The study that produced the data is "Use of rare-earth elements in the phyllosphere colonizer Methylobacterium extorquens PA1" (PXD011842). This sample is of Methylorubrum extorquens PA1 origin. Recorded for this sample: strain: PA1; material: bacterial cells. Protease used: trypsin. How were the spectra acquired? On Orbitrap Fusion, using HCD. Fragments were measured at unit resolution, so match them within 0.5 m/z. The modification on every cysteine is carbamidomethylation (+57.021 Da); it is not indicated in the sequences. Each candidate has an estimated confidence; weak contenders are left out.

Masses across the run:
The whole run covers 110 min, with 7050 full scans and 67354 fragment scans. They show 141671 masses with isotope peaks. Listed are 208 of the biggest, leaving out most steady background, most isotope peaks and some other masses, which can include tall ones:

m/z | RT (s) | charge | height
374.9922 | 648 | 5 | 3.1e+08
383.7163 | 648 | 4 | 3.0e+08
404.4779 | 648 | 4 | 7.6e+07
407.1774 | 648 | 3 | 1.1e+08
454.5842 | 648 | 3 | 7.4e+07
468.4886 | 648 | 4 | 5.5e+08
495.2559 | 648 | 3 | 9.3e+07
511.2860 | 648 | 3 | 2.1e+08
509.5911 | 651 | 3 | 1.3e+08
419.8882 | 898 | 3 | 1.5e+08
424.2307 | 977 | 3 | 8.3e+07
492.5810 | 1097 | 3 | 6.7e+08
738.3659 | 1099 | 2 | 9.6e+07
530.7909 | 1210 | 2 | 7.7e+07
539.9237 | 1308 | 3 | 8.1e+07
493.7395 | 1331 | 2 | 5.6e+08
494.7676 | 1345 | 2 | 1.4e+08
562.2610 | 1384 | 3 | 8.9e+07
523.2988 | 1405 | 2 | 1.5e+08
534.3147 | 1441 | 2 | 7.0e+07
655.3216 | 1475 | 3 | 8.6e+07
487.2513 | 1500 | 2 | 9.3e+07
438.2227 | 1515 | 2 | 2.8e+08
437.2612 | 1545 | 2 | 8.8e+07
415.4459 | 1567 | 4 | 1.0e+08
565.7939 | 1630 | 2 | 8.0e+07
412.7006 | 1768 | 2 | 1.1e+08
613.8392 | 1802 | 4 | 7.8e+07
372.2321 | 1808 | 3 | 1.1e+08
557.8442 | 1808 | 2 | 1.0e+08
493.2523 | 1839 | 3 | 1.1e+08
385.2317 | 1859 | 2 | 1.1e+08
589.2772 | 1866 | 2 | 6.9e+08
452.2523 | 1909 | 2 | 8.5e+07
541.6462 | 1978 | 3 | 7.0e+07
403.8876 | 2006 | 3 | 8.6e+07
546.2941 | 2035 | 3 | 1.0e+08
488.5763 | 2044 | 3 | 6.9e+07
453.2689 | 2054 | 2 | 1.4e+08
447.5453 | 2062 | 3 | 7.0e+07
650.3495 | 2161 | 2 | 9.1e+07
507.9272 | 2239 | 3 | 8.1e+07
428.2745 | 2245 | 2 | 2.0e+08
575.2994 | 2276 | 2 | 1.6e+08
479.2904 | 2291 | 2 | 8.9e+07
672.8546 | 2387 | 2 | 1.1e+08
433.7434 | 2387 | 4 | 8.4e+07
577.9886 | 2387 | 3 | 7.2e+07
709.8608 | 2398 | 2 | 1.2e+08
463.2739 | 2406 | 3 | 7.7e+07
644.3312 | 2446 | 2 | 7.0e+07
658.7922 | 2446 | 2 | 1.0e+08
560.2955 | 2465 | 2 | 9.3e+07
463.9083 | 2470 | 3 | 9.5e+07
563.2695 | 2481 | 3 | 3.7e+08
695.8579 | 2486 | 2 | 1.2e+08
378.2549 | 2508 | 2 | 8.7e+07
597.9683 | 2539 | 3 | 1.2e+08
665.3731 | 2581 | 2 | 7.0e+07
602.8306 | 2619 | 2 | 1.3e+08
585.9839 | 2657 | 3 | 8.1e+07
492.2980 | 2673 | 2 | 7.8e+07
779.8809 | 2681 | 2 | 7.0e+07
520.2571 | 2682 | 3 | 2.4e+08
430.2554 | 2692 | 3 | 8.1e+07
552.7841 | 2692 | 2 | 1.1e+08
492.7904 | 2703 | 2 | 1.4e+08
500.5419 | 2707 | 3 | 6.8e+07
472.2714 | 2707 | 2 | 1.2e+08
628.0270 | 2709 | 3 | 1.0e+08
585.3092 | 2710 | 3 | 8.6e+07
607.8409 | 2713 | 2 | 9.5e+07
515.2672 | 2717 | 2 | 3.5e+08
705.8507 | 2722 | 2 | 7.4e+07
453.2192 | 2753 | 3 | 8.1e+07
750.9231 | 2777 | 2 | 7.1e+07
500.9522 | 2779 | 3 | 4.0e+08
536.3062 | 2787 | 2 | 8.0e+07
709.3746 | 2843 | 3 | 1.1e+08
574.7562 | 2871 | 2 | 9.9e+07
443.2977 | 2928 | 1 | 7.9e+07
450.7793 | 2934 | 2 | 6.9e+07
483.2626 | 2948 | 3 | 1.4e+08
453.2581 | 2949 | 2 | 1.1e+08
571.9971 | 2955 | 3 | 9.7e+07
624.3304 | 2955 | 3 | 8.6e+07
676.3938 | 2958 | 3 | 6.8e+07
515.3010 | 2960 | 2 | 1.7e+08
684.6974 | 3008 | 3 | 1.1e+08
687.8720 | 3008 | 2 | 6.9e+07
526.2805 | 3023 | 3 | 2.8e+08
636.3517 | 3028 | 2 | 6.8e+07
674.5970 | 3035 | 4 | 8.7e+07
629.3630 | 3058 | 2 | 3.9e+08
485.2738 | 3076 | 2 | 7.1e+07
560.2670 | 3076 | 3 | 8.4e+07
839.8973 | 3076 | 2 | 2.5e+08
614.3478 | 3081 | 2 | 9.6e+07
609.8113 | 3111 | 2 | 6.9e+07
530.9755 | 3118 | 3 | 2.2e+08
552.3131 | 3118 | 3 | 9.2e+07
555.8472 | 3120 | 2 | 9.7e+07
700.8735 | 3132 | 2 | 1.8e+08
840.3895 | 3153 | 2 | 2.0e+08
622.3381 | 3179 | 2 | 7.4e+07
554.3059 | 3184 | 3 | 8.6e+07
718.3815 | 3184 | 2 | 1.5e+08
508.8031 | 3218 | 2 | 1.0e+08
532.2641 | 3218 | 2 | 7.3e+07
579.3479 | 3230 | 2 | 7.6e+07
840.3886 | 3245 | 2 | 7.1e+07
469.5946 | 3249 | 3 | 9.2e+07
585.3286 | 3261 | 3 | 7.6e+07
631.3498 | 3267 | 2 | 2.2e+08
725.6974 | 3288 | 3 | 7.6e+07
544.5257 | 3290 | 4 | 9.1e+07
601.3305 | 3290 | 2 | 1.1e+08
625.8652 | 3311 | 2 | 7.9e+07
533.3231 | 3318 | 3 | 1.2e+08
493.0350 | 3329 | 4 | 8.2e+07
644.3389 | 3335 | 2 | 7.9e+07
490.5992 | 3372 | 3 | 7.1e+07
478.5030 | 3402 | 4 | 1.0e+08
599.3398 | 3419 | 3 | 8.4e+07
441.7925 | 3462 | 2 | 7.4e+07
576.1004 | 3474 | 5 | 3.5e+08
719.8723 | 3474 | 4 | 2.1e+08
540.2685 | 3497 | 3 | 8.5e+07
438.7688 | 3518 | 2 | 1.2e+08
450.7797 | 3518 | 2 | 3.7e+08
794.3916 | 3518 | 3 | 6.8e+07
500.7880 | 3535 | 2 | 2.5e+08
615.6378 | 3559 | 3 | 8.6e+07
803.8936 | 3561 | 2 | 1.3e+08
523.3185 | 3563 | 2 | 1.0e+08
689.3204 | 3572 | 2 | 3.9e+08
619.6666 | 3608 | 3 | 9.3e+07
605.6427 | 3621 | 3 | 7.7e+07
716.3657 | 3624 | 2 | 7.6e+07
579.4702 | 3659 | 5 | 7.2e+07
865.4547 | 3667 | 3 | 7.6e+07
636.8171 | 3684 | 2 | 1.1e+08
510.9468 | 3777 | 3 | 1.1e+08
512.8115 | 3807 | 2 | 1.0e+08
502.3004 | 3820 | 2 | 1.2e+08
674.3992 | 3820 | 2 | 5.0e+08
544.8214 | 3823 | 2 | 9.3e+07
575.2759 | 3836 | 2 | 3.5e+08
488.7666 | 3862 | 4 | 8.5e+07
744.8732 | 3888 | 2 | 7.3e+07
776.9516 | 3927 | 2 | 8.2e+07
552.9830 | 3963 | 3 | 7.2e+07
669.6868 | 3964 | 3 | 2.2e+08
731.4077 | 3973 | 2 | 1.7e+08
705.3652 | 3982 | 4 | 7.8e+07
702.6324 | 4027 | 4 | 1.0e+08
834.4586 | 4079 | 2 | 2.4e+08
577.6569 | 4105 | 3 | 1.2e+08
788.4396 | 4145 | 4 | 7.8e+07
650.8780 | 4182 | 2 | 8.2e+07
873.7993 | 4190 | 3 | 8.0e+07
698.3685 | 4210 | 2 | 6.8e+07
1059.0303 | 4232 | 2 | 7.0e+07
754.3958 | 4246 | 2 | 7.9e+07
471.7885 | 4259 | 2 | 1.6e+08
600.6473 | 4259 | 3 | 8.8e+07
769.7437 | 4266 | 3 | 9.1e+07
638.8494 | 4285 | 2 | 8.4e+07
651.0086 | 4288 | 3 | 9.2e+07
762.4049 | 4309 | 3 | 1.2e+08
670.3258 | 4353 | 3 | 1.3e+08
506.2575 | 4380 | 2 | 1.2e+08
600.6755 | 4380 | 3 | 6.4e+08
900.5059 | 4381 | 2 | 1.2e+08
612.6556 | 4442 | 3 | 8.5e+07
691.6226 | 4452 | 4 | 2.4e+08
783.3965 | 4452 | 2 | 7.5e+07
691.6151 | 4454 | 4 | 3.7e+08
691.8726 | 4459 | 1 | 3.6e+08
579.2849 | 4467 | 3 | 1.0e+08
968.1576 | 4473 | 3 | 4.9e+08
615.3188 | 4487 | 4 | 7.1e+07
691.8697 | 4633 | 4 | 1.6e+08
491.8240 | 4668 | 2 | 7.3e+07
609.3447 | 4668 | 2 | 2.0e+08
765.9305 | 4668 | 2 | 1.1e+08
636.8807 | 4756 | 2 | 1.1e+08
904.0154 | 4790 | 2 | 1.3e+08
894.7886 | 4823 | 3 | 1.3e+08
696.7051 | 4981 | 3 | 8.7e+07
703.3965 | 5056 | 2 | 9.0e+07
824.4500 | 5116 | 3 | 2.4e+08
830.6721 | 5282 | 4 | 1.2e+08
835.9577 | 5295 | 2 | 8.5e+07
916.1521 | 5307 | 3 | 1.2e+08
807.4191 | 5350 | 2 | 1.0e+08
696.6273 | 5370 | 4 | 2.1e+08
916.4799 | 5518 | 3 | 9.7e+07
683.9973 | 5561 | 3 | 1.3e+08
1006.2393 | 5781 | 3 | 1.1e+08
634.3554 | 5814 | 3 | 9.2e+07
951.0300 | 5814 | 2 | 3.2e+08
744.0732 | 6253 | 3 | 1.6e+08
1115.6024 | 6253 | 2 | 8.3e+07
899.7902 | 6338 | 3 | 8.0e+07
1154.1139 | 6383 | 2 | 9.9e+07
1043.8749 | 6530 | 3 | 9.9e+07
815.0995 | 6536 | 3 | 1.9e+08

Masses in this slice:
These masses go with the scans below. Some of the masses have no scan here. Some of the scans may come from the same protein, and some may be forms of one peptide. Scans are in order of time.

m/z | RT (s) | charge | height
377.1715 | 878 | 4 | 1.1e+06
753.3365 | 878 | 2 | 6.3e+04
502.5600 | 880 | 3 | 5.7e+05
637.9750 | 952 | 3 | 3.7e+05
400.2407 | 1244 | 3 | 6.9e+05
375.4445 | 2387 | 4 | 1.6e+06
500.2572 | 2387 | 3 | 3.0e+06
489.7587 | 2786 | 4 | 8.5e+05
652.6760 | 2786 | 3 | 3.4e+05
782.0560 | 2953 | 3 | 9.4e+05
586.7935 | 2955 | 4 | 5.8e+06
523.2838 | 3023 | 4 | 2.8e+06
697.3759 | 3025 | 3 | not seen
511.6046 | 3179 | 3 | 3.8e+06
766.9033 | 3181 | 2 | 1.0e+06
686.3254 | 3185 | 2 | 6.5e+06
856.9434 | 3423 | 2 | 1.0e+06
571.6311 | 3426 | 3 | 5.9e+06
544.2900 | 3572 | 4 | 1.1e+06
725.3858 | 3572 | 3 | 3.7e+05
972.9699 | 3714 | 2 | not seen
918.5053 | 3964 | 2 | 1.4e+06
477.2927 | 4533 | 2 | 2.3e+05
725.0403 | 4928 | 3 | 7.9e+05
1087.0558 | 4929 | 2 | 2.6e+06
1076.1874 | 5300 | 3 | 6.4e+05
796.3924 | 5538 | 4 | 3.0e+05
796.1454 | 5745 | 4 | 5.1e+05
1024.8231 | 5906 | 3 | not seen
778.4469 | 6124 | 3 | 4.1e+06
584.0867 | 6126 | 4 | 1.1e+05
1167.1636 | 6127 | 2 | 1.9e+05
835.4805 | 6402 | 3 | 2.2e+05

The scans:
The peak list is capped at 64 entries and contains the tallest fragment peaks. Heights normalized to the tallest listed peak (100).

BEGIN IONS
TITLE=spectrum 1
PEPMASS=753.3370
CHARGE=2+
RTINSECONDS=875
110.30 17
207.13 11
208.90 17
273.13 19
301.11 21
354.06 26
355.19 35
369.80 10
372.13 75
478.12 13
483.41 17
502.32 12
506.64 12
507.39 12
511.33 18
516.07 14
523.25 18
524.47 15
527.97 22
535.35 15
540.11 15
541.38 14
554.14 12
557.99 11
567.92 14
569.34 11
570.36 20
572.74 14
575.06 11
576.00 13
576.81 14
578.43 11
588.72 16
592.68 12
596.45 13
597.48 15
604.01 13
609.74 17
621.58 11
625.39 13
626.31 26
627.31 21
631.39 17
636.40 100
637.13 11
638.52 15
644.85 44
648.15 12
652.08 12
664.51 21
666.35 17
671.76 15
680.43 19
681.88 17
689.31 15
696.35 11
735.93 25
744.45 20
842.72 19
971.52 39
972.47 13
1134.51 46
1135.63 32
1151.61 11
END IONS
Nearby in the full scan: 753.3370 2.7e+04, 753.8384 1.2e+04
Rank 1: AYHYETDDGVHAK - 99%
Fragment ions:
636.40 → y11++
372.13 → b3+
1134.51 → y10+
644.85 → b11++
971.52 → y9+
355.19 → y3+
1135.63 → y10+ isotope
626.31 → y6+
744.45 → prec-H2O++
511.33 → y5+
535.35 → b4+
567.92 → y10++
972.47 → y9+ isotope
1151.61 → b10+
207.13 → a2+

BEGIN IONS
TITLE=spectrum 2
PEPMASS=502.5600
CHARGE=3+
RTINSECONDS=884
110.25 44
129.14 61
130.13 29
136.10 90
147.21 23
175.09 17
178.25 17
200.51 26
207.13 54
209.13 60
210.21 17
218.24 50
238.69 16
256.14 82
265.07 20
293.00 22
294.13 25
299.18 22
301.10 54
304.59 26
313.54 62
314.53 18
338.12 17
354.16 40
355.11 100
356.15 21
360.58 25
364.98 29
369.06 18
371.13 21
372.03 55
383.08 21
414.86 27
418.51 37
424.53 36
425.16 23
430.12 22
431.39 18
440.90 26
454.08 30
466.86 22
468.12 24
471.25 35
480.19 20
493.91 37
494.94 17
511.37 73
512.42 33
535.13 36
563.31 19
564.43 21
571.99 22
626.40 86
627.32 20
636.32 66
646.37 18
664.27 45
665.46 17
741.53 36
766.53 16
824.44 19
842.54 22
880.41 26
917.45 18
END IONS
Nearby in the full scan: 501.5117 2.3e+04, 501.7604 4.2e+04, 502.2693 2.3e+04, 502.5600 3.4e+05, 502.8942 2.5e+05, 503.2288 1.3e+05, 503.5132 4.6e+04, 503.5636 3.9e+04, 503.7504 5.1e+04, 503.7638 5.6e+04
Same neutral mass as scan 1, at another charge and at about the same time. Recurring here: that scan's b3+, b4+, y3+, y5+, y6+ and y11++.
Rank 1: AYHYETDDGVHAK - 99%
Fragment ions:
355.11 → y3+
136.10 → imm(Y)
626.40 → y6+
511.37 → y5+
636.32 → y11++
313.54 → y6++
129.14 → y1-H2O+
372.03 → b3+
207.13 → a2+
218.24 → y2+
664.27 → b5+
110.25 → imm(H)
354.16 → b3-H2O+
741.53 → y7+
535.13 → b4+
512.42 → y5+ isotope
454.08 → y4+ or b12+++
440.90 → b7++
880.41 → b7+
147.21 → y1+
842.54 → y8+
383.08 → b6++
356.15 → y3+ isotope
371.13 → y7++
627.32 → y6+ isotope
178.25 → y3++
338.12 → y3-NH3+
665.46 → b5+ isotope

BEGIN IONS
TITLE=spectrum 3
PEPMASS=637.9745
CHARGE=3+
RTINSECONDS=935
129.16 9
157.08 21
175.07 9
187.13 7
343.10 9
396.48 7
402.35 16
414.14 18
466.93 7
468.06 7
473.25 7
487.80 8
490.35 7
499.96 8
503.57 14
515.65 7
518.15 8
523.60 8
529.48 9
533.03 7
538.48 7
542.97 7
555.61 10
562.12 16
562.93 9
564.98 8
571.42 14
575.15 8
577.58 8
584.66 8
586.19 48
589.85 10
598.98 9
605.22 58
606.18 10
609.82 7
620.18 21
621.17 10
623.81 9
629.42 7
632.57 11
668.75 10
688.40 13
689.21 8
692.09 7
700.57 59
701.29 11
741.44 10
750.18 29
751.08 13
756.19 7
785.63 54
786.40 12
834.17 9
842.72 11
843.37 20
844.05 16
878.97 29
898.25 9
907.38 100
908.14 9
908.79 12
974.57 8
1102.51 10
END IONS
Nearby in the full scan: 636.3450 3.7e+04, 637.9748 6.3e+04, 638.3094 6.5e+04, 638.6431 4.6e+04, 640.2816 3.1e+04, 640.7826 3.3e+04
Rank 1: VGADAVCHGATGKGNDQVR - 99%
Fragment ions:
907.38 → y18++
700.57 → y13++
605.22 → y18+++
785.63 → y15++
586.19 → y17+++
750.18 → y14++
157.08 → b2+
620.18 → y12++
843.37 → y16++
414.14 → b5+
402.35 → y3+
688.40 → y6+
1102.51 → y11+
175.07 → y1+
343.10 → b4+
129.16 → a2+
487.80 → y9++
523.60 → y10++
974.57 → y9+
756.19 → b16++
542.97 → y11-H2O++

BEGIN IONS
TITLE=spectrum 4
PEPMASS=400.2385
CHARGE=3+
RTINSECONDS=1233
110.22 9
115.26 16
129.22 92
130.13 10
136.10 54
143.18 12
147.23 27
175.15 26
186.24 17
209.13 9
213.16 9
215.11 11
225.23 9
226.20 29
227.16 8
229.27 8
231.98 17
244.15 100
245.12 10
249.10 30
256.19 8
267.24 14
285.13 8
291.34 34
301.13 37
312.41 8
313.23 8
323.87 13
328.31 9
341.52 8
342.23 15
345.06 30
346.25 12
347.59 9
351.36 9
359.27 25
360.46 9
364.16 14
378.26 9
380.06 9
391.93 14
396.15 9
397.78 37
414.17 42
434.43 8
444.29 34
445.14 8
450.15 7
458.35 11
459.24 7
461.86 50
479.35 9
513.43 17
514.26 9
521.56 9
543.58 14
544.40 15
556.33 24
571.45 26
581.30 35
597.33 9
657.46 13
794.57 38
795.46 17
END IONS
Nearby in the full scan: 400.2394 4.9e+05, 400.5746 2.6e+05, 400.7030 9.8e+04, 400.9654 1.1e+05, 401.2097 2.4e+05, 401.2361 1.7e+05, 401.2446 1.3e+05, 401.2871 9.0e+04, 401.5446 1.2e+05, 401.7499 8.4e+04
Rank 1: LYKGGVHVIGR - 99%
Fragment ions:
136.10 → imm(Y)
461.86 → y9++
794.57 → y8+
397.78 → y8++
581.30 → y5+
444.29 → y4+
291.34 → y5++
249.10 → a2+
345.06 → y3+
175.15 → y1+
231.98 → y2+
795.46 → y8+ isotope
543.58 → y10++
215.11 → y2-NH3+
378.26 → b7++
110.22 → imm(H)
445.14 → y4+ isotope

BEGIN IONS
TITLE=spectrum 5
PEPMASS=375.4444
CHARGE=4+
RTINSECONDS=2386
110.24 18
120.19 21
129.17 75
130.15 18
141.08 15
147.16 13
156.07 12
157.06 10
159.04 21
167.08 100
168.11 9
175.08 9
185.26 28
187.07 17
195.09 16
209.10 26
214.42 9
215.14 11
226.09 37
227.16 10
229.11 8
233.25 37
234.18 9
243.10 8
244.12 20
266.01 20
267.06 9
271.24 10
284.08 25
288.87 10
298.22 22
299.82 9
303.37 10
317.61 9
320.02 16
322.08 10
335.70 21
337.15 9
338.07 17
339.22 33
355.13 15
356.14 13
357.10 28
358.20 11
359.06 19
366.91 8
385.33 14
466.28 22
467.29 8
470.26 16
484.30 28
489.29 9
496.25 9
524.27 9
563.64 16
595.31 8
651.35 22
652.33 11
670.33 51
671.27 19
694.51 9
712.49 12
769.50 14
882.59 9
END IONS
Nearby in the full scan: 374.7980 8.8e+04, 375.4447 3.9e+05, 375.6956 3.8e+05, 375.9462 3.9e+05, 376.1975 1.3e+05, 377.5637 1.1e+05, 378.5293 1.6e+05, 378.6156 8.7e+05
Rank 1: EMLDKLVGEEAHK - 99%
Fragment ions:
129.17 → y1-H2O+
670.33 → y6+
233.25 → a2+
484.30 → y4+
284.08 → y2+
466.28 → y4-H2O+
335.70 → y6++
671.27 → y6+ isotope
110.24 → imm(H)
563.64 → y10++ or b10-H2O++
355.13 → y3+
385.33 → y7++
769.50 → y7+
147.16 → y1+
882.59 → y8+
489.29 → b4+
243.10 → b2-H2O+ or y4++
595.31 → y5-H2O+

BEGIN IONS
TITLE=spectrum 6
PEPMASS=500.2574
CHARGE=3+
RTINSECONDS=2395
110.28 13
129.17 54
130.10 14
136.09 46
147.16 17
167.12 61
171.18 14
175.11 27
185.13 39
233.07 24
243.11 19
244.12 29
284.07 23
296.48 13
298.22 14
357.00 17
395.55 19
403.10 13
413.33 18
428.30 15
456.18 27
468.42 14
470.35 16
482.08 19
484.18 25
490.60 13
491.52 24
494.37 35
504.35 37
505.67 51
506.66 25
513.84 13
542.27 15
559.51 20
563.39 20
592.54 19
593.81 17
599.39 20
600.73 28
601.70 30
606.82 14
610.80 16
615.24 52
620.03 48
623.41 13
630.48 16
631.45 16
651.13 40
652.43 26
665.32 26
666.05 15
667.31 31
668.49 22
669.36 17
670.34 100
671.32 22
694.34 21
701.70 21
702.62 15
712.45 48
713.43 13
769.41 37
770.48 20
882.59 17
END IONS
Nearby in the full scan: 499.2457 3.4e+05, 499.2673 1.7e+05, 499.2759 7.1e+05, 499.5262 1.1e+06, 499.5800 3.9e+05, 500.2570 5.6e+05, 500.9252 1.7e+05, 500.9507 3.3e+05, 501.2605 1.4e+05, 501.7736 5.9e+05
Same neutral mass as scan 5, at another charge and at about the same time. The peaks in common include scan 5's y1+, y2+, y4+, y6+, y7+ and y8+.
Rank 1: EMLDKLVGEEAHK - 99%
Fragment ions:
670.34 → y6+
129.17 → y1-H2O+
505.67 → y9++
620.03 → y11++
769.41 → y7+
494.37 → prec-H2O+++
484.18 → y4+
233.07 → a2+
284.07 → y2+
671.32 → y6+ isotope
599.39 → b5-H2O+ or b11-H2O++
770.48 → y7+ isotope
563.39 → y10++
243.11 → b2-H2O+ or y4++
882.59 → y8+
147.16 → y1+
110.28 → imm(H)

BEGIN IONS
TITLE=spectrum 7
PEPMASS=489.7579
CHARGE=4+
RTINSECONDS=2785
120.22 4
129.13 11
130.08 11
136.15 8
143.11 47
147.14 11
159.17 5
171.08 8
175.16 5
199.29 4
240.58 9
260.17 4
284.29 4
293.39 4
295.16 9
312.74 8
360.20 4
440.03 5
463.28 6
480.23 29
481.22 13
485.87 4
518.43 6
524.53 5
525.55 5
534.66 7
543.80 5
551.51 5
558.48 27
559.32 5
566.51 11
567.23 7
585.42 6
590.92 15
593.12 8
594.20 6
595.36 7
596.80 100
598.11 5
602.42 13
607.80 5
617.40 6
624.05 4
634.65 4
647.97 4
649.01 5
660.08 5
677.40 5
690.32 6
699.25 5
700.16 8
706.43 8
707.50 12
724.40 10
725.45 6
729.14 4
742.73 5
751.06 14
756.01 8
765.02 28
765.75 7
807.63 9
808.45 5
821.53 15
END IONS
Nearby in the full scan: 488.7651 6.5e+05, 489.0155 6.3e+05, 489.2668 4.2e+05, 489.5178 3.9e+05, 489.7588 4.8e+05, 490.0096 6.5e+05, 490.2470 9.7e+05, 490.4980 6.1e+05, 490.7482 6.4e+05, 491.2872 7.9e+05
Rank 1: SRGMYETPGGTILLPAHR - 85%
Fragment ions:
480.23 → y4+
566.51 → y11++
724.40 → b6+
240.58 → y4++
295.16 → y2-NH3+
136.15 → imm(Y)
593.12 → y5+
706.43 → y6+
595.36 → b5+
175.16 → y1+

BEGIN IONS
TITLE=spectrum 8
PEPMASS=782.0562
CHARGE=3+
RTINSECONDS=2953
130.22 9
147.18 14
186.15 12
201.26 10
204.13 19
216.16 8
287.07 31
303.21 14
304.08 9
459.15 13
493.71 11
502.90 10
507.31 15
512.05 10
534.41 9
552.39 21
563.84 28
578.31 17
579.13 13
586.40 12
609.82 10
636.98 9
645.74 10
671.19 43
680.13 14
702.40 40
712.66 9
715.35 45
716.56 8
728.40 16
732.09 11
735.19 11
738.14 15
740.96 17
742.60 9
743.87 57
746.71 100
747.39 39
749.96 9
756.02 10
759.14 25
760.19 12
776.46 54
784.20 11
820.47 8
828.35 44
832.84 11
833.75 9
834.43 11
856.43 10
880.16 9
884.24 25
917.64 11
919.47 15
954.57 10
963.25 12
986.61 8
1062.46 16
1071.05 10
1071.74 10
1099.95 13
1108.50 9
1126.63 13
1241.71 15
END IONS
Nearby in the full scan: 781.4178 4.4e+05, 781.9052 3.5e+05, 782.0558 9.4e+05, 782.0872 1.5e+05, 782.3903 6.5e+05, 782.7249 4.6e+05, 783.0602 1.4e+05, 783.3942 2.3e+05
Rank 1: DKRGESPFSVDANLLHASSEGK - 99%
Fragment ions:
743.87 → y21+++
776.46 → prec-H2O+++
715.35 → y7+
828.35 → y8+
671.19 → y13++
702.40 → b13++
563.84 → y11++
759.14 → b14++
884.24 → b16++
204.13 → y2+
578.31 → y6+
919.47 → b17++
1241.71 → y12+
507.31 → y5+
147.18 → y1+
1126.63 → y11+
963.25 → b18++
186.15 → y2-H2O+
586.40 → b5+
502.90 → b9++
609.82 → b11++
1071.05 → b20++
749.96 → b14-H2O++
880.16 → y17++
216.16 → a2+

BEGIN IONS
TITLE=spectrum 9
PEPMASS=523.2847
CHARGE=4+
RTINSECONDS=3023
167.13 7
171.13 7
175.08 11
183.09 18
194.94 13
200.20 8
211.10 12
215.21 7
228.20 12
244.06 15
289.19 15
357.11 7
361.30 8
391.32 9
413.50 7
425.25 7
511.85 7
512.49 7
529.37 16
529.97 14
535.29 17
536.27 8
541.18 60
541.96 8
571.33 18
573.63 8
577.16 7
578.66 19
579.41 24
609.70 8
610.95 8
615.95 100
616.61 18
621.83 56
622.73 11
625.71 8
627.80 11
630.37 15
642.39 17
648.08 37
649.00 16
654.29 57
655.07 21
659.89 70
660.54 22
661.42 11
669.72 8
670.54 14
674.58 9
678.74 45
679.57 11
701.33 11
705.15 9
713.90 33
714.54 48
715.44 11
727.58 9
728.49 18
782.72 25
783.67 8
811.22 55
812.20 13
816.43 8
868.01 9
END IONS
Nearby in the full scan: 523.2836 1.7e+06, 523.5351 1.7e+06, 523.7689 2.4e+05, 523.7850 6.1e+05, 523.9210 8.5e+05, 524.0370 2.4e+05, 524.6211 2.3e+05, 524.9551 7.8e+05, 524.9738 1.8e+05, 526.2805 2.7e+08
Rank 1: LNELGHANGIGRLDLVENR - 99%
Fragment ions:
659.89 → y18+++
541.18 → y15+++
621.83 → y11++ or y17+++
811.22 → y15++
678.74 → y12++
713.90 → y13++
782.72 → y14++
289.19 → y2+
630.37 → y5+
529.97 → b11-H2O++
211.10 → b2-NH3+
228.20 → b2+
175.08 → y1+
200.20 → a2+
357.11 → b3+
425.25 → b8++

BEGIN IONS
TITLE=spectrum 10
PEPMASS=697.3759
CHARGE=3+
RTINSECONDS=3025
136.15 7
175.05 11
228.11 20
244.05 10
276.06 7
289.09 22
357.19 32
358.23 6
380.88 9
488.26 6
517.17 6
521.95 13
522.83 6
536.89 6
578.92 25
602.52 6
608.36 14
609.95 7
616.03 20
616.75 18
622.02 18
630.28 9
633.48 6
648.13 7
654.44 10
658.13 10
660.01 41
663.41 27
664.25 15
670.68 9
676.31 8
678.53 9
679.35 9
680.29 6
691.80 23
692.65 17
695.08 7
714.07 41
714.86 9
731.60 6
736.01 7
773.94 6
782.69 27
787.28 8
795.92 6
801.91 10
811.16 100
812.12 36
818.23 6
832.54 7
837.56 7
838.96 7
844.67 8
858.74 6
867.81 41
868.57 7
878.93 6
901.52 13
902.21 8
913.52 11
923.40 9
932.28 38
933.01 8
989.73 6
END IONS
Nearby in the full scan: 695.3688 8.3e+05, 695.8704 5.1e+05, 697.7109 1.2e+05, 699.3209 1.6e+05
The same neutral mass as scan 9, in a different charge state and at about the same time. Recurring here: scan 9's y1+, y2+, y5+, y12++, y13++, y14++, y15++ and y18+++.
Rank 1: LNELGHANGIGRLDLVENR - 99%
Fragment ions:
811.16 → y15++
660.01 → y18+++
714.07 → y13++
867.81 → y16++
932.28 → y17++
357.19 → b3+
782.69 → y14++
578.92 → y16+++
289.09 → y2+
228.11 → b2+
616.75 → b12++
901.52 → b17++
521.95 → y14+++
175.05 → y1+
801.91 → y15-H2O++
923.40 → y17-NH3++ or y17-H2O++
678.53 → y12++
630.28 → y5+
787.28 → b15++
358.23 → b3+ isotope
517.17 → y4+

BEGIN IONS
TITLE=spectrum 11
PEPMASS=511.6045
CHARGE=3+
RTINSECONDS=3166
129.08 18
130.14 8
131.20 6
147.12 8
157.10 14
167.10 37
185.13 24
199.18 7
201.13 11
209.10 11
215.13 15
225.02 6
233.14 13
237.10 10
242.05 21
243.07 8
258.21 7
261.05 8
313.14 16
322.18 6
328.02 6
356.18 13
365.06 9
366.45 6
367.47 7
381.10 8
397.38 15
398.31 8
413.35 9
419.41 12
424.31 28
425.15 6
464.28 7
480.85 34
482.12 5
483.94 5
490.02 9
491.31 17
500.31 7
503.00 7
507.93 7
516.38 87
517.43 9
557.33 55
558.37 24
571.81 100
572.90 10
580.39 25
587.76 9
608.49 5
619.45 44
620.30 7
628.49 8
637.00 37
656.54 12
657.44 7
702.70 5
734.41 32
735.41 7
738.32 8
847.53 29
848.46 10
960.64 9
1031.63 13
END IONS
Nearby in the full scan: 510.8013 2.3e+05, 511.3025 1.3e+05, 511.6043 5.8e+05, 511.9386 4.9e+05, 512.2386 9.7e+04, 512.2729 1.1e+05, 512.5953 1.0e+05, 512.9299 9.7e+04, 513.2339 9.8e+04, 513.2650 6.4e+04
Rank 1: EMLQALIDKSQEK - 99%
Fragment ions:
516.38 → y9++
619.45 → y5+
637.00 → y11++
480.85 → y8++
734.41 → y6+
847.53 → y7+
424.31 → y7++
580.39 → y10++
129.08 → y1-H2O+
491.31 → y4+
1031.63 → y9+
356.18 → b3-H2O+
233.14 → a2+
848.46 → y7+ isotope
960.64 → y8+
147.12 → y1+
261.05 → b2+
620.30 → y5+ isotope
258.21 → y2-H2O+
735.41 → y6+ isotope
702.70 → y12++

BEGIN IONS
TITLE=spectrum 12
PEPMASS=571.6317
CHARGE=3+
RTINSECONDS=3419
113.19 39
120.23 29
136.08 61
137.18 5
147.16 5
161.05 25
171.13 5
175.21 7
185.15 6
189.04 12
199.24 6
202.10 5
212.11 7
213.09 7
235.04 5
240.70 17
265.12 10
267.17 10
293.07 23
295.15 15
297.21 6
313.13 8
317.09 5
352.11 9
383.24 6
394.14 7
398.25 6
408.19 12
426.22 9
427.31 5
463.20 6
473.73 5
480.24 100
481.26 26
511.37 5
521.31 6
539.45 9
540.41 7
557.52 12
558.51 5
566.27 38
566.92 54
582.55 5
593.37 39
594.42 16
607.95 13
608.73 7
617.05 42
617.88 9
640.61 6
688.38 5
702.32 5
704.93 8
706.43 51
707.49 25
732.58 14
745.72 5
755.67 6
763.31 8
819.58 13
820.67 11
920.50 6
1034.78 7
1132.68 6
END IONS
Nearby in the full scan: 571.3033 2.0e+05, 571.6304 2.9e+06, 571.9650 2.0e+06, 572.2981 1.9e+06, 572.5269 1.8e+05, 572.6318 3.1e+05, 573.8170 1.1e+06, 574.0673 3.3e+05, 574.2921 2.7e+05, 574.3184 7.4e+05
Against scan 7, the neutral mass is about 243.13 Da lighter. Shared peaks include scan 7's y1+, y4+, y4++, y5+ and y6+. Moved by the same mass: scan 7's b5+ to 352.11 (b3+ here).
Rank 1: GMYETPGGTILLPAHR - 99%
Fragment ions:
480.24 → y4+
136.08 → imm(Y)
706.43 → y6+
617.05 → y12++
593.37 → y5+
161.05 → a2+
707.49 → y6+ isotope
240.70 → y4++
594.42 → y5+ isotope
295.15 → y2-NH3+
607.95 → y12-H2O++
819.58 → y7+
189.04 → b2+
557.52 → y11-H2O++
352.11 → b3+
763.31 → y14++
175.21 → y1+
383.24 → y3+
920.50 → y8+
297.21 → y5++
171.13 → b2-H2O+
688.38 → y6-H2O+

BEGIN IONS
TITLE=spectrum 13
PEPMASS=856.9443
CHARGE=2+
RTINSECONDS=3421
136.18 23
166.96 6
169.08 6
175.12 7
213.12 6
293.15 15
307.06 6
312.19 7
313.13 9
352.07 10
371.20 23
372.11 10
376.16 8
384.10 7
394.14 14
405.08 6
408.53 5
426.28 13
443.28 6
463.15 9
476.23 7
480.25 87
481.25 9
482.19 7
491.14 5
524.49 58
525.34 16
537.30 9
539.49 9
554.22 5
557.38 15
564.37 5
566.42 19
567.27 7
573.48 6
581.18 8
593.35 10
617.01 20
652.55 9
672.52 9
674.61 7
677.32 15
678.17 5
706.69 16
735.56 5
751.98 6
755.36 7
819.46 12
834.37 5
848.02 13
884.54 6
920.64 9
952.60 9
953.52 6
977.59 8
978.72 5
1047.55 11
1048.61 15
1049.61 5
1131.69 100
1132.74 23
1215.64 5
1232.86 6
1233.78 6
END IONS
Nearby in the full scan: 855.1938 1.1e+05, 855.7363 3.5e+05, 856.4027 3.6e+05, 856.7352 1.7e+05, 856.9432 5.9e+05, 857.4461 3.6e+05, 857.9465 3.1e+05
Same neutral mass as scan 12, at another charge and at about the same time. Recurring here: that scan's b3+, y1+, y4+, y5+, y7+, y8+ and y12++.
Rank 1: GMYETPGGTILLPAHR - 99%
Fragment ions:
1131.69 → y11+
480.25 → y4+
1132.74 → y11+ isotope
136.18 → imm(Y)
617.01 → y12++
566.42 → y11++
557.38 → y11-H2O++
848.02 → prec-H2O++
819.46 → y7+
593.35 → y5+
352.07 → b3+
463.15 → b4-H2O+
672.52 → y13-H2O++
920.64 → y8+
977.59 → y9+
175.12 → y1+
312.19 → y2+
554.22 → a5+
978.72 → y9+ isotope

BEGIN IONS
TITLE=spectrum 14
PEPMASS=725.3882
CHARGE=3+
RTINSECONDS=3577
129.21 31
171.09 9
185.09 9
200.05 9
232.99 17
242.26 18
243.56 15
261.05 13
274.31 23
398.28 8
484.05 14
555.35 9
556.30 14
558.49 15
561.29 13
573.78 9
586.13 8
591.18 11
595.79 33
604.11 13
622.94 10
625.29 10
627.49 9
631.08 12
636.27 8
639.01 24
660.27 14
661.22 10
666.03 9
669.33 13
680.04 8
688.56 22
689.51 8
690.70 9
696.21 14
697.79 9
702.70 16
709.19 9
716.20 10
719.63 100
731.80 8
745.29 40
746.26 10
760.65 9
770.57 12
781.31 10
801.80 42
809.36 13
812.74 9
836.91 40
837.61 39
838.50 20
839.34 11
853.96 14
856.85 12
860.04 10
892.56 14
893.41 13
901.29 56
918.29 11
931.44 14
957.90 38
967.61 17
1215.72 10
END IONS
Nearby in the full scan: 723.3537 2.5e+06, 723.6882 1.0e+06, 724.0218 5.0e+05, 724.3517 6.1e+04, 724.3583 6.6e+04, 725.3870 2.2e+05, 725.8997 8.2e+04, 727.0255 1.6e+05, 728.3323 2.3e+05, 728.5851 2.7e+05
Against scan 11, the neutral mass is about 641.35 Da heavier. Shared peaks include scan 11's b2+. Shifted by that mass, divided by the ion's charge: scan 11's y7++ to 745.29 (y13++ here), y8++ to 801.80 (y14++ here), y9++ to 836.91 (y15++ here), y10++ to 901.29 (y16++ here), y11++ to 957.90 (y17++ here).
Rank 1: EMLQALIDKSQEKVTGEVR - 99%
Fragment ions:
719.63 → prec-H2O+++
901.29 → y16++
801.80 → y14++
836.91 → y15++
745.29 → y13++
957.90 → y17++
639.01 → y17+++
274.31 → y2+
688.56 → y12++
660.27 → y6+
556.30 → b5-NH3+ or b10-H2O++
561.29 → y5+
669.33 → b6-NH3+
261.05 → b2+
631.08 → y11++
555.35 → b5-H2O+

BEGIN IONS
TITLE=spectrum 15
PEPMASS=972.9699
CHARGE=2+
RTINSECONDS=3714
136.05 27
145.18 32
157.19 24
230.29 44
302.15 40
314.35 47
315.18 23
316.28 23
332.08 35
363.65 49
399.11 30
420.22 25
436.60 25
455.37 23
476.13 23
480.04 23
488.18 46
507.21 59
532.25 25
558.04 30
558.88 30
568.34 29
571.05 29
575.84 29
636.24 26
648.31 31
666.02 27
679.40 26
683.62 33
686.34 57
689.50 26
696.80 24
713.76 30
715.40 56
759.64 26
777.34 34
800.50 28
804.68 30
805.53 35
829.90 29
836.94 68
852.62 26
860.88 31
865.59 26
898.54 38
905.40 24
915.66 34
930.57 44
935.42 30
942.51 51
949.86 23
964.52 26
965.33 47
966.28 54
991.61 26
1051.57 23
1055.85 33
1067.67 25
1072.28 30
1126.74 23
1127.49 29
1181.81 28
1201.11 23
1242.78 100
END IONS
Compared with scan 8, the neutral mass is about 399.22 Da lighter. Recurring here: scan 8's y5+, y7+ and y11+.
Rank 1: GESPFSVDANLLHASSEGK - 90%
Fragment ions:
507.21 → y5+
686.34 → b7-H2O+
715.40 → y7+
1055.85 → y10+
420.22 → y4+
316.28 → y3-NH3+
1126.74 → y11+

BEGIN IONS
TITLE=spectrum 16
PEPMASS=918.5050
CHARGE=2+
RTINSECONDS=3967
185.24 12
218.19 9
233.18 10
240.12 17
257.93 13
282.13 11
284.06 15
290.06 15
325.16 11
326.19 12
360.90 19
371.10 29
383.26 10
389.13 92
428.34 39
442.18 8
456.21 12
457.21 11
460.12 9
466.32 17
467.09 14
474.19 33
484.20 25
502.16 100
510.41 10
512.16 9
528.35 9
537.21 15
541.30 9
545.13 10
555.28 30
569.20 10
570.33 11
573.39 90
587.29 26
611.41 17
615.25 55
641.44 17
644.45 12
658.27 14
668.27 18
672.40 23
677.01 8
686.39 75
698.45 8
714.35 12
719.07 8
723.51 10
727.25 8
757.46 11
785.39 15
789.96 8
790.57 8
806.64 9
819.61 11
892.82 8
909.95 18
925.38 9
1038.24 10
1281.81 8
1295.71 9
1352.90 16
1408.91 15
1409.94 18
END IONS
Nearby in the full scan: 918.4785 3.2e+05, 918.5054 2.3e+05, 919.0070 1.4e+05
Rank 1: EQLIAFAEQHQIPIAK - 99%
Fragment ions:
428.34 → y4+
555.28 → b5+
371.10 → b3+
484.20 → b4+
466.32 → b4-H2O+
641.44 → y11++
240.12 → b2-H2O+
1352.90 → y12+
537.21 → b5-H2O+
257.93 → b2+
456.21 → a4+
541.30 → y5+
218.19 → y2+
1295.71 → b11+
806.64 → y7+
1281.81 → y11+
677.01 → y12++
789.96 → y14++

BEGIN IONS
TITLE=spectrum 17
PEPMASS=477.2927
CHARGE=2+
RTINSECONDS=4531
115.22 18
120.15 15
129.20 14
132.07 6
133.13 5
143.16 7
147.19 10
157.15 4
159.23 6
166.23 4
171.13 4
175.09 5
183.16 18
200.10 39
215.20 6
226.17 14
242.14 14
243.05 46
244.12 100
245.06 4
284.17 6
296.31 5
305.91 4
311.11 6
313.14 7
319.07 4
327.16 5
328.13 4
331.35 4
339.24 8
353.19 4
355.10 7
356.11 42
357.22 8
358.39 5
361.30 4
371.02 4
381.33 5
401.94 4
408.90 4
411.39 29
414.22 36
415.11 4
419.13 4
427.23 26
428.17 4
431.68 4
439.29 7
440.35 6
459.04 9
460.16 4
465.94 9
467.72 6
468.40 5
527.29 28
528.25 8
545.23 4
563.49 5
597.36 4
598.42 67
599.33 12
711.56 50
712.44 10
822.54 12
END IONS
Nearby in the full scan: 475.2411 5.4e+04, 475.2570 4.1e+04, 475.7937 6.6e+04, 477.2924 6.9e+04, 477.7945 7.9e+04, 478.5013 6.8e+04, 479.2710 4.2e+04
Rank 1: [Carbamyl]-AQLAIGLPK - 90%
Fragment ions:
244.12 → y2+
598.42 → y6+
711.56 → y7+
243.05 → b2+
356.11 → b3+
414.22 → y4+
527.29 → y5+
427.23 → b4+
115.22 → b1+
226.17 → y2-H2O+
599.33 → y6+ isotope
822.54 → y8-NH3+
147.19 → y1+
712.44 → y7+ isotope
528.25 → y5+ isotope
357.22 → y3+
597.36 → b6+
415.11 → y4+ isotope
428.17 → b4+ isotope

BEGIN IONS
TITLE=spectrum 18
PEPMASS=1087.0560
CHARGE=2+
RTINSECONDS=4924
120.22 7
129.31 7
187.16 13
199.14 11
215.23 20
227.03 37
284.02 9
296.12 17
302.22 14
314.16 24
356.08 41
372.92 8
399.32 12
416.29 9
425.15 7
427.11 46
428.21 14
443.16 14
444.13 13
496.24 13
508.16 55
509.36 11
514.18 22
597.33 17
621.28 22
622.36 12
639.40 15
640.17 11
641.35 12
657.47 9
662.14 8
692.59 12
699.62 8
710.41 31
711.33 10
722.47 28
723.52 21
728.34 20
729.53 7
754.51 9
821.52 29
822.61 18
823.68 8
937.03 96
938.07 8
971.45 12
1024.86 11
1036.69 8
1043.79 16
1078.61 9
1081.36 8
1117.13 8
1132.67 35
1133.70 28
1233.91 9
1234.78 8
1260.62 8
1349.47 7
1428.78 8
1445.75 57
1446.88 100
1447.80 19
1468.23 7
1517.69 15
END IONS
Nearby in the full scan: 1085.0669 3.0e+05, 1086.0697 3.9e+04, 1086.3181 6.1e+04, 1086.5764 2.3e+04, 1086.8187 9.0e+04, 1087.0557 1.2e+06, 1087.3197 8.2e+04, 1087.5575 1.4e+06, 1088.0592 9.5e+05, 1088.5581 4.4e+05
Rank 1: TLSPEEAPDTPTIVTIGFER - 99%
Fragment ions:
1445.75 → y13+
508.16 → y4+
1132.67 → y10+
710.41 → b7-H2O+
821.52 → y7+
1133.70 → y10+ isotope
722.47 → y6+
621.28 → y5+
215.23 → b2+
728.34 → b7+
822.61 → y7+ isotope
639.40 → b6-H2O+
302.22 → b3+
187.16 → a2+
399.32 → b4+
622.36 → y5+ isotope
509.36 → y4+ isotope
711.33 → b7-H2O+ isotope
1233.91 → y11+
284.02 → b3-H2O+
657.47 → b6+
1036.69 → y19++
1234.78 → y11+ isotope
1428.78 → y13-NH3+
729.53 → b7+ isotope
120.22 → imm(F)

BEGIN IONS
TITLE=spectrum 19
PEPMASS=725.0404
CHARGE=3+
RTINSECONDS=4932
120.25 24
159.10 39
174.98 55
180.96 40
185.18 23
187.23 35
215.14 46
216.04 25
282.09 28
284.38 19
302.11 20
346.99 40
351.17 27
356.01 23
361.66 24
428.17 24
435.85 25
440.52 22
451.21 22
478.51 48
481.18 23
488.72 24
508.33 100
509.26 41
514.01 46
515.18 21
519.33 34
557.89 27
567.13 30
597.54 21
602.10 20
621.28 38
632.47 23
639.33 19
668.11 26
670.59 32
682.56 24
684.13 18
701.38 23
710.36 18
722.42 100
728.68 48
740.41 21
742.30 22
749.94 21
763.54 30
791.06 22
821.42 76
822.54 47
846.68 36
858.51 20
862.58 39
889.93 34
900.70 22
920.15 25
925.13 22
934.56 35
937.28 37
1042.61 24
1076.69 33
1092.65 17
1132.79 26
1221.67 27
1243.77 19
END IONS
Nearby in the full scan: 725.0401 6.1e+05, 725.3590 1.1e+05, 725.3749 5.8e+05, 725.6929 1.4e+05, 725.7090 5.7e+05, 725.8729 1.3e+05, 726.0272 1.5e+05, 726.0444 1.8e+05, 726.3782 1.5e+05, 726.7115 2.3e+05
The same neutral mass as scan 18, at another charge and at about the same time. The peaks in common include scan 18's b2+, b3+, y4+, y5+, y6+, y7+ and y10+.
Rank 1: TLSPEEAPDTPTIVTIGFER - 99%
Fragment ions:
508.33 → y4+
722.42 → y6+
821.42 → y7+
174.98 → y1+
822.54 → y7+ isotope
215.14 → b2+
509.26 → y4+ isotope
621.28 → y5+
934.56 → y8+
187.23 → a2+
567.13 → y10++
1221.67 → b12-H2O+
557.89 → y10-H2O++
668.11 → b13-H2O++
1132.79 → y10+
361.66 → y6++
120.25 → imm(F)
451.21 → y3+
749.94 → y14-H2O++
302.11 → b3+
639.33 → b6-H2O+
710.36 → b7-H2O+

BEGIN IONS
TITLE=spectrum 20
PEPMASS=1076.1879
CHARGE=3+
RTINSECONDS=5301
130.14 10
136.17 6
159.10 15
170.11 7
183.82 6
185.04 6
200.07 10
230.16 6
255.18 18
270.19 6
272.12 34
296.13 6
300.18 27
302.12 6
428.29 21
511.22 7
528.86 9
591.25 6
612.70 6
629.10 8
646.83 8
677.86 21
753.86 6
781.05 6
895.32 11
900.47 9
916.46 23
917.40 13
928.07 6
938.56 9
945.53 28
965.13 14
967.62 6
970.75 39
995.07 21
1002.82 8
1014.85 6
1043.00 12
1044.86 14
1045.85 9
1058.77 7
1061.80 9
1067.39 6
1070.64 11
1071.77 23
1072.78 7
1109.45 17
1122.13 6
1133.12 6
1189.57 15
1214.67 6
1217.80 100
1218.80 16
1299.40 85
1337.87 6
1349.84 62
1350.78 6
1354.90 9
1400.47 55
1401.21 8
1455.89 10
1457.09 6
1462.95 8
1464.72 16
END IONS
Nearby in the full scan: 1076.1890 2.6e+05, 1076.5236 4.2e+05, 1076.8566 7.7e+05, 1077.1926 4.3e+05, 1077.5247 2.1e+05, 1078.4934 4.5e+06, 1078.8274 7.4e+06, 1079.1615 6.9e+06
Rank 1: WLQTTYGCEVVTFTADLGQGEELEPARR - 90%
Fragment ions:
1217.80 → y22++
1299.40 → y23++
1349.84 → y24++
1400.47 → y25++
970.75 → y26-H2O+++
272.12 → a2+
945.53 → y17++
300.18 → b2+
995.07 → y18++
428.29 → b3+
677.86 → y12++
1109.45 → y20++
159.10 → imm(W)
1189.57 → y21++
1044.86 → y19++
895.32 → y16++
1354.90 → y12+
528.86 → y9++
900.47 → y24+++
511.22 → b4-H2O+
136.17 → imm(Y)

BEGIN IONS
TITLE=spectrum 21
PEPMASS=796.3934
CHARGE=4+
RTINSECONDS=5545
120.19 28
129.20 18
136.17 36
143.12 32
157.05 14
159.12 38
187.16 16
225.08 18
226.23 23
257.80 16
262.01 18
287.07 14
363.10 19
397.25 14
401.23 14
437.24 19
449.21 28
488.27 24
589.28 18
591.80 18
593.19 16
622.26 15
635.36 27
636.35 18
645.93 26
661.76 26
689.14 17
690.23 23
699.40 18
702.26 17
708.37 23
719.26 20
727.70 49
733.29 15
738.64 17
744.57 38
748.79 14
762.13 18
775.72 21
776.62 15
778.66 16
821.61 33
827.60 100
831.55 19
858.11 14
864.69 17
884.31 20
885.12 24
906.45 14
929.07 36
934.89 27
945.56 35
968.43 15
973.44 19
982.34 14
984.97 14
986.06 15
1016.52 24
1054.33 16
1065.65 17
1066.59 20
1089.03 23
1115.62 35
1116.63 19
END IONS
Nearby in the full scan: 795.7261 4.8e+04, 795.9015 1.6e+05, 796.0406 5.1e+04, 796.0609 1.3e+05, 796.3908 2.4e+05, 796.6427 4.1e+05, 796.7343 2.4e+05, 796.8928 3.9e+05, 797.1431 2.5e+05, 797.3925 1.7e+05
Rank 1: GAAHLKDQLMPQYAELIYNGFWFSPER isolated at M+1 - 50%; or GAAHLKDQLMPQYAELIYN[Deamidated]GFWFSPER - 25%; or GAAHLKDQLMPQ[Deamidated]YAELIYNGFWFSPER - 5%; or GAAHLKDQ[Deamidated]LMPQYAELIYNGFWFSPER - 5%
Fragment ions under the best match:
827.60 → b15++
727.70 → b13++
159.12 → imm(W)
136.17 → imm(Y)
821.61 → y6+ or b8+
120.19 → imm(F)
635.36 → y5+
645.93 → b12++
488.27 → y4+
884.31 → b16++
129.20 → b2+
1065.65 → b10+
968.43 → y7+
401.23 → y3+

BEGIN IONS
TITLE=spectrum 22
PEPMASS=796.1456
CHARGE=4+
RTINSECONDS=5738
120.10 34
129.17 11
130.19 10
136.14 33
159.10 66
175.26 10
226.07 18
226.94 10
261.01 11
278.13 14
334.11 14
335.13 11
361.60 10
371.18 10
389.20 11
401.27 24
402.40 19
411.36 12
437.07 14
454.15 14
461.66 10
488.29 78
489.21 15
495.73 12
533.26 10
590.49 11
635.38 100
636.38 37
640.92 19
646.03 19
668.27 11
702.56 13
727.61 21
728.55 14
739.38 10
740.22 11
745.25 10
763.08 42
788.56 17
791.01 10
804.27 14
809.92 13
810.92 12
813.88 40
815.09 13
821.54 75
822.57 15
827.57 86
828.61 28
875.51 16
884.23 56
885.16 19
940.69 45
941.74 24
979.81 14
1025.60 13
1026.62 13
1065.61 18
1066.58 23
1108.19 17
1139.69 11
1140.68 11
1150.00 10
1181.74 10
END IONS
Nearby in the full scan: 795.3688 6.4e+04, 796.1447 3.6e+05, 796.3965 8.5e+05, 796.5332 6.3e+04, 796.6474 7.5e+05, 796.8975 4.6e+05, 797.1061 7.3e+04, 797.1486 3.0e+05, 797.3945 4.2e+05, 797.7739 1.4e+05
Rank 1: GAAHLKDQLMPQYAELIYNGFWFSPER - 99%
Fragment ions:
635.38 → y5+
827.57 → b15++
488.29 → y4+
821.54 → y6+ or b8+
159.10 → imm(W)
884.23 → b16++
940.69 → b17++
763.08 → b14++
636.38 → y5+ isotope
120.10 → imm(F)
136.14 → imm(Y)
401.27 → y3+
727.61 → b13++
646.03 → b12++
1065.61 → b10+
489.21 → y4+ isotope
1025.60 → y8+
411.36 → b8++ or y6++
1139.69 → y9+
129.17 → b2+
175.26 → y1+
533.26 → b10++

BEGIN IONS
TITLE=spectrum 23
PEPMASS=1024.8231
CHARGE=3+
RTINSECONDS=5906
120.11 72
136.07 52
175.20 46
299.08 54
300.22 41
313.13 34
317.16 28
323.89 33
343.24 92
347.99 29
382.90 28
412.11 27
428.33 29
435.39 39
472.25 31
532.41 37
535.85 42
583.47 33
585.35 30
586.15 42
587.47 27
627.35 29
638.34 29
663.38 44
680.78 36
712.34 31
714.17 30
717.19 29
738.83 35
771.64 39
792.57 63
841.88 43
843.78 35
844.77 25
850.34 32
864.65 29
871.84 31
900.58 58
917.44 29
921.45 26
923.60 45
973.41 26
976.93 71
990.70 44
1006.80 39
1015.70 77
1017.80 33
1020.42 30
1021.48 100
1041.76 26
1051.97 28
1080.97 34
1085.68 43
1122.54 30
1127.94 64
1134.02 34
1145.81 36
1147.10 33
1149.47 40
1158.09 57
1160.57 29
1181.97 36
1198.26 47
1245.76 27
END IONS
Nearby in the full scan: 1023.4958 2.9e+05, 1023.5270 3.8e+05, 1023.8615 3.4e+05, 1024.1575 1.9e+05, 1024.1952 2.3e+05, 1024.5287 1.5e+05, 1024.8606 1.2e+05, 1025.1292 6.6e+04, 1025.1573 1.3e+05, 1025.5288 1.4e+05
Rank 1: WLQTTYGCEVVTFTADLGQGEELEPAR isolated at M+2 - 99%
Fragment ions:
343.24 → y3+
120.11 → imm(F)
900.58 → y8+
136.07 → imm(Y)
175.20 → y1+
1085.68 → y10+
843.78 → b14++ or y7+
850.34 → b7+
472.25 → y4+
585.35 → y5+
1122.54 → b9-NH3+
714.17 → y6+
917.44 → y17++
428.33 → b3+

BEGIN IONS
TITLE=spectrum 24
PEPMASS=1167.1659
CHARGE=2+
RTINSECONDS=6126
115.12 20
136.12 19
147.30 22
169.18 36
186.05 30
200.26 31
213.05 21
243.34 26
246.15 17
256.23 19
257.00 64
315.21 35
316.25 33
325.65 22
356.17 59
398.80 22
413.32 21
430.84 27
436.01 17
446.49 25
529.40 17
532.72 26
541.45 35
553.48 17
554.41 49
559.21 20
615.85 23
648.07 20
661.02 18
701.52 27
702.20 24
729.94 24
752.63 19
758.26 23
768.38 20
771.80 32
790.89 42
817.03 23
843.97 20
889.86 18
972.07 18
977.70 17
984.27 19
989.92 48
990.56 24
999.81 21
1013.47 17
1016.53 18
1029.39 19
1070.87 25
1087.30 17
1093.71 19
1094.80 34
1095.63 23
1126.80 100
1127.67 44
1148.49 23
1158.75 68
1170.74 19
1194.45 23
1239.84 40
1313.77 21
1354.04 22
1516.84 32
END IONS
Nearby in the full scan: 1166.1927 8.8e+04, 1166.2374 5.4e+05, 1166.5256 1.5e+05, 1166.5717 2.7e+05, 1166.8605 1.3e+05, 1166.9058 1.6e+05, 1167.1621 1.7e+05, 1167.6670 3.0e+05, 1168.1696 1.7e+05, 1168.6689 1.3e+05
Rank 1: ANAVYEGIYLLGTSIARPLIAK - 90%
Fragment ions:
1126.80 → y11+
257.00 → b3+
356.17 → b4+
989.92 → y18++
1127.67 → y11+ isotope
1239.84 → y12+
169.18 → b2-NH3+
541.45 → y5+
1094.80 → b10+
200.26 → y2-H2O+
186.05 → b2+
1095.63 → b10+ isotope
147.30 → y1+
768.38 → y7+
136.12 → imm(Y)

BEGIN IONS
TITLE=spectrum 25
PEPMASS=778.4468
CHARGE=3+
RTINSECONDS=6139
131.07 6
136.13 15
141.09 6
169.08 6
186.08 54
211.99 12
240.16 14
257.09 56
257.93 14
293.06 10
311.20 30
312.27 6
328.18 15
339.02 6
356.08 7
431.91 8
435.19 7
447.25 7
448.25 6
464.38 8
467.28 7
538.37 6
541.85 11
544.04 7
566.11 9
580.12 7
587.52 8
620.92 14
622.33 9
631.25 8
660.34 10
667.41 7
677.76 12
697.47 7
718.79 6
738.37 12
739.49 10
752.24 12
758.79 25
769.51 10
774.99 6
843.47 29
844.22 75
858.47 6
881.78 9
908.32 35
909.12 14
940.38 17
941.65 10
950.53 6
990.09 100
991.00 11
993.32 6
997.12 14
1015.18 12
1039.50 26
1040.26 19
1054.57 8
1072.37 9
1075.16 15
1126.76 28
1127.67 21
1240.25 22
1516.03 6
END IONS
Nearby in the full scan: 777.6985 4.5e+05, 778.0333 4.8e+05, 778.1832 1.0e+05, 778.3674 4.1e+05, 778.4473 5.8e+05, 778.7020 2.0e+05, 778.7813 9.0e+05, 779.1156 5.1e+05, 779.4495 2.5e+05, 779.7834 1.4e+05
The same neutral mass as scan 24, at another charge and at about the same time. The peaks in common include that scan's b2+, b3+, b4+ and y11+.
Rank 1: ANAVYEGIYLLGTSIARPLIAK - 99%
Fragment ions:
257.09 → b3+
186.08 → b2+
908.32 → y17++
843.47 → y16++
1126.76 → y11+
1039.50 → y19++
758.79 → y14++
1127.67 → y11+ isotope
136.13 → imm(Y)
328.18 → a4+
240.16 → b3-NH3+
660.34 → y18+++
881.78 → y8+
631.25 → b6-NH3+
544.04 → y15+++
356.08 → b4+
697.47 → y6+
169.08 → b2-NH3+
1516.03 → y14+
950.53 → y9-H2O+

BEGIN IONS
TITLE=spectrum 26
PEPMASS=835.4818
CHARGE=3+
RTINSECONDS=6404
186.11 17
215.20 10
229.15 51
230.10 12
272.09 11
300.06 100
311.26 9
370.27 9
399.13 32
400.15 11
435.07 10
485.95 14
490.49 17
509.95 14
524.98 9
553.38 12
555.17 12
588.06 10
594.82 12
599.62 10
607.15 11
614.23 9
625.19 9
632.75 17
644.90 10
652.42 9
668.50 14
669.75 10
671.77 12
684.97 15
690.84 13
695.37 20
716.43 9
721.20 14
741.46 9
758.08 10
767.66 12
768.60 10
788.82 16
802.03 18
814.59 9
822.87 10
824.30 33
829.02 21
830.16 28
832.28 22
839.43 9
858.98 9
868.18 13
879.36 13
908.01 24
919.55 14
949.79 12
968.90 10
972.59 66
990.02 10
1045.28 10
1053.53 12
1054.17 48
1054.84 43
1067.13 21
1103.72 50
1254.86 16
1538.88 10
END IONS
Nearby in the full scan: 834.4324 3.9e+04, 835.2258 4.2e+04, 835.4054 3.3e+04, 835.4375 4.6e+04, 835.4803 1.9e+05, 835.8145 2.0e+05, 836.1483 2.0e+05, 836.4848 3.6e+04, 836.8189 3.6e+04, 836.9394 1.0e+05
Rank 1: [Carbamyl]-ANAVYEGIYLLGTSIARPLIAKK - 90%
Fragment ions:
300.06 → b3+
972.59 → y18++
229.15 → b2+
399.13 → b4+
908.01 → y17++
1254.86 → y12+
879.36 → y16++
1053.53 → y19++
400.15 → b4+ isotope
272.09 → a3+
599.62 → y11++
822.87 → y15++
652.42 → y6-NH3+
741.46 → y14++

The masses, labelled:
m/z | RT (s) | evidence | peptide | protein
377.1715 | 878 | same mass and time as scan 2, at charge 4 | AYHYETDDGVHAK | tpiA
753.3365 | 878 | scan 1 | AYHYETDDGVHAK | tpiA
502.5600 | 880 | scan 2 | AYHYETDDGVHAK | tpiA
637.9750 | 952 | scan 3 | VGADAVCHGATGKGNDQVR | argG
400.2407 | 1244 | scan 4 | LYKGGVHVIGR | argG
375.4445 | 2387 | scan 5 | EMLDKLVGEEAHK | tpiA
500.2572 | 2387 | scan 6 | EMLDKLVGEEAHK | tpiA
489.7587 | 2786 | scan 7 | SRGMYETPGGTILLPAHR | argG
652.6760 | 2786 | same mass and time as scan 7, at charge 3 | SRGMYETPGGTILLPAHR | argG
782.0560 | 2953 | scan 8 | DKRGESPFSVDANLLHASSEGK | argG
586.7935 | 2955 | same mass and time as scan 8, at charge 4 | DKRGESPFSVDANLLHASSEGK | argG
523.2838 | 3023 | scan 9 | LNELGHANGIGRLDLVENR | argG
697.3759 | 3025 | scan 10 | LNELGHANGIGRLDLVENR | argG
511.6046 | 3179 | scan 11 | EMLQALIDKSQEK | argG
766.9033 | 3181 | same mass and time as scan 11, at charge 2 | EMLQALIDKSQEK | argG
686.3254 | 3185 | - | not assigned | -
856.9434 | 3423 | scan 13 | GMYETPGGTILLPAHR | argG
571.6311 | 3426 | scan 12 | GMYETPGGTILLPAHR | argG
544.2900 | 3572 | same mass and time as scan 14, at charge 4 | EMLQALIDKSQEKVTGEVR | argG
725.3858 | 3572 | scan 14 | EMLQALIDKSQEKVTGEVR | argG
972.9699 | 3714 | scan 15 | GESPFSVDANLLHASSEGK | argG
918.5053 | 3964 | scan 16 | EQLIAFAEQHQIPIAK | argG
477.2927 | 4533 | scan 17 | [Carbamyl]-AQLAIGLPK | tpiA
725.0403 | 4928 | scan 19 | TLSPEEAPDTPTIVTIGFER | argG
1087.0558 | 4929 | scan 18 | TLSPEEAPDTPTIVTIGFER | argG
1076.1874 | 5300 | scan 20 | WLQTTYGCEVVTFTADLGQGEELEPARR | argG
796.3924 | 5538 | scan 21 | GAAHLKDQLMPQYAELIYNGFWFSPER isolated at M+1 (modification uncertain) | argG
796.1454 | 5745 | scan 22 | GAAHLKDQLMPQYAELIYNGFWFSPER | argG
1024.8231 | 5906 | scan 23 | WLQTTYGCEVVTFTADLGQGEELEPAR isolated at M+2 | argG
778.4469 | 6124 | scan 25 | ANAVYEGIYLLGTSIARPLIAK | argG
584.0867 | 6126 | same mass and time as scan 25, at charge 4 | ANAVYEGIYLLGTSIARPLIAK | argG
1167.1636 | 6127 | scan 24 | ANAVYEGIYLLGTSIARPLIAK | argG
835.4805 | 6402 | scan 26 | [Carbamyl]-ANAVYEGIYLLGTSIARPLIAKK | argG

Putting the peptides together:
- Scans 1, 2, 5, 6 and 17: 3 peptides of Triosephosphate isomerase (tpiA, A0A1S1P1P8, Methylorubrum extorquens). These scans cover residues 105-117, 150-158 and 195-207 of its 254 residues.
- Scans 3, 4, 7, 8, 9, 10, 11, 12, 13, 14, 15, 16, 18, 19, 20, 21, 22, 23, 24, 25 and 26: 16 peptides of Argininosuccinate synthase (argG, A0A1S1P3R3, Methylorubrum extorquens). These scans cover residues 29-56, 88-110, 118-136, 163-200, 217-236, 256-274, 280-297, 307-352 and 355-365 of its 413 residues.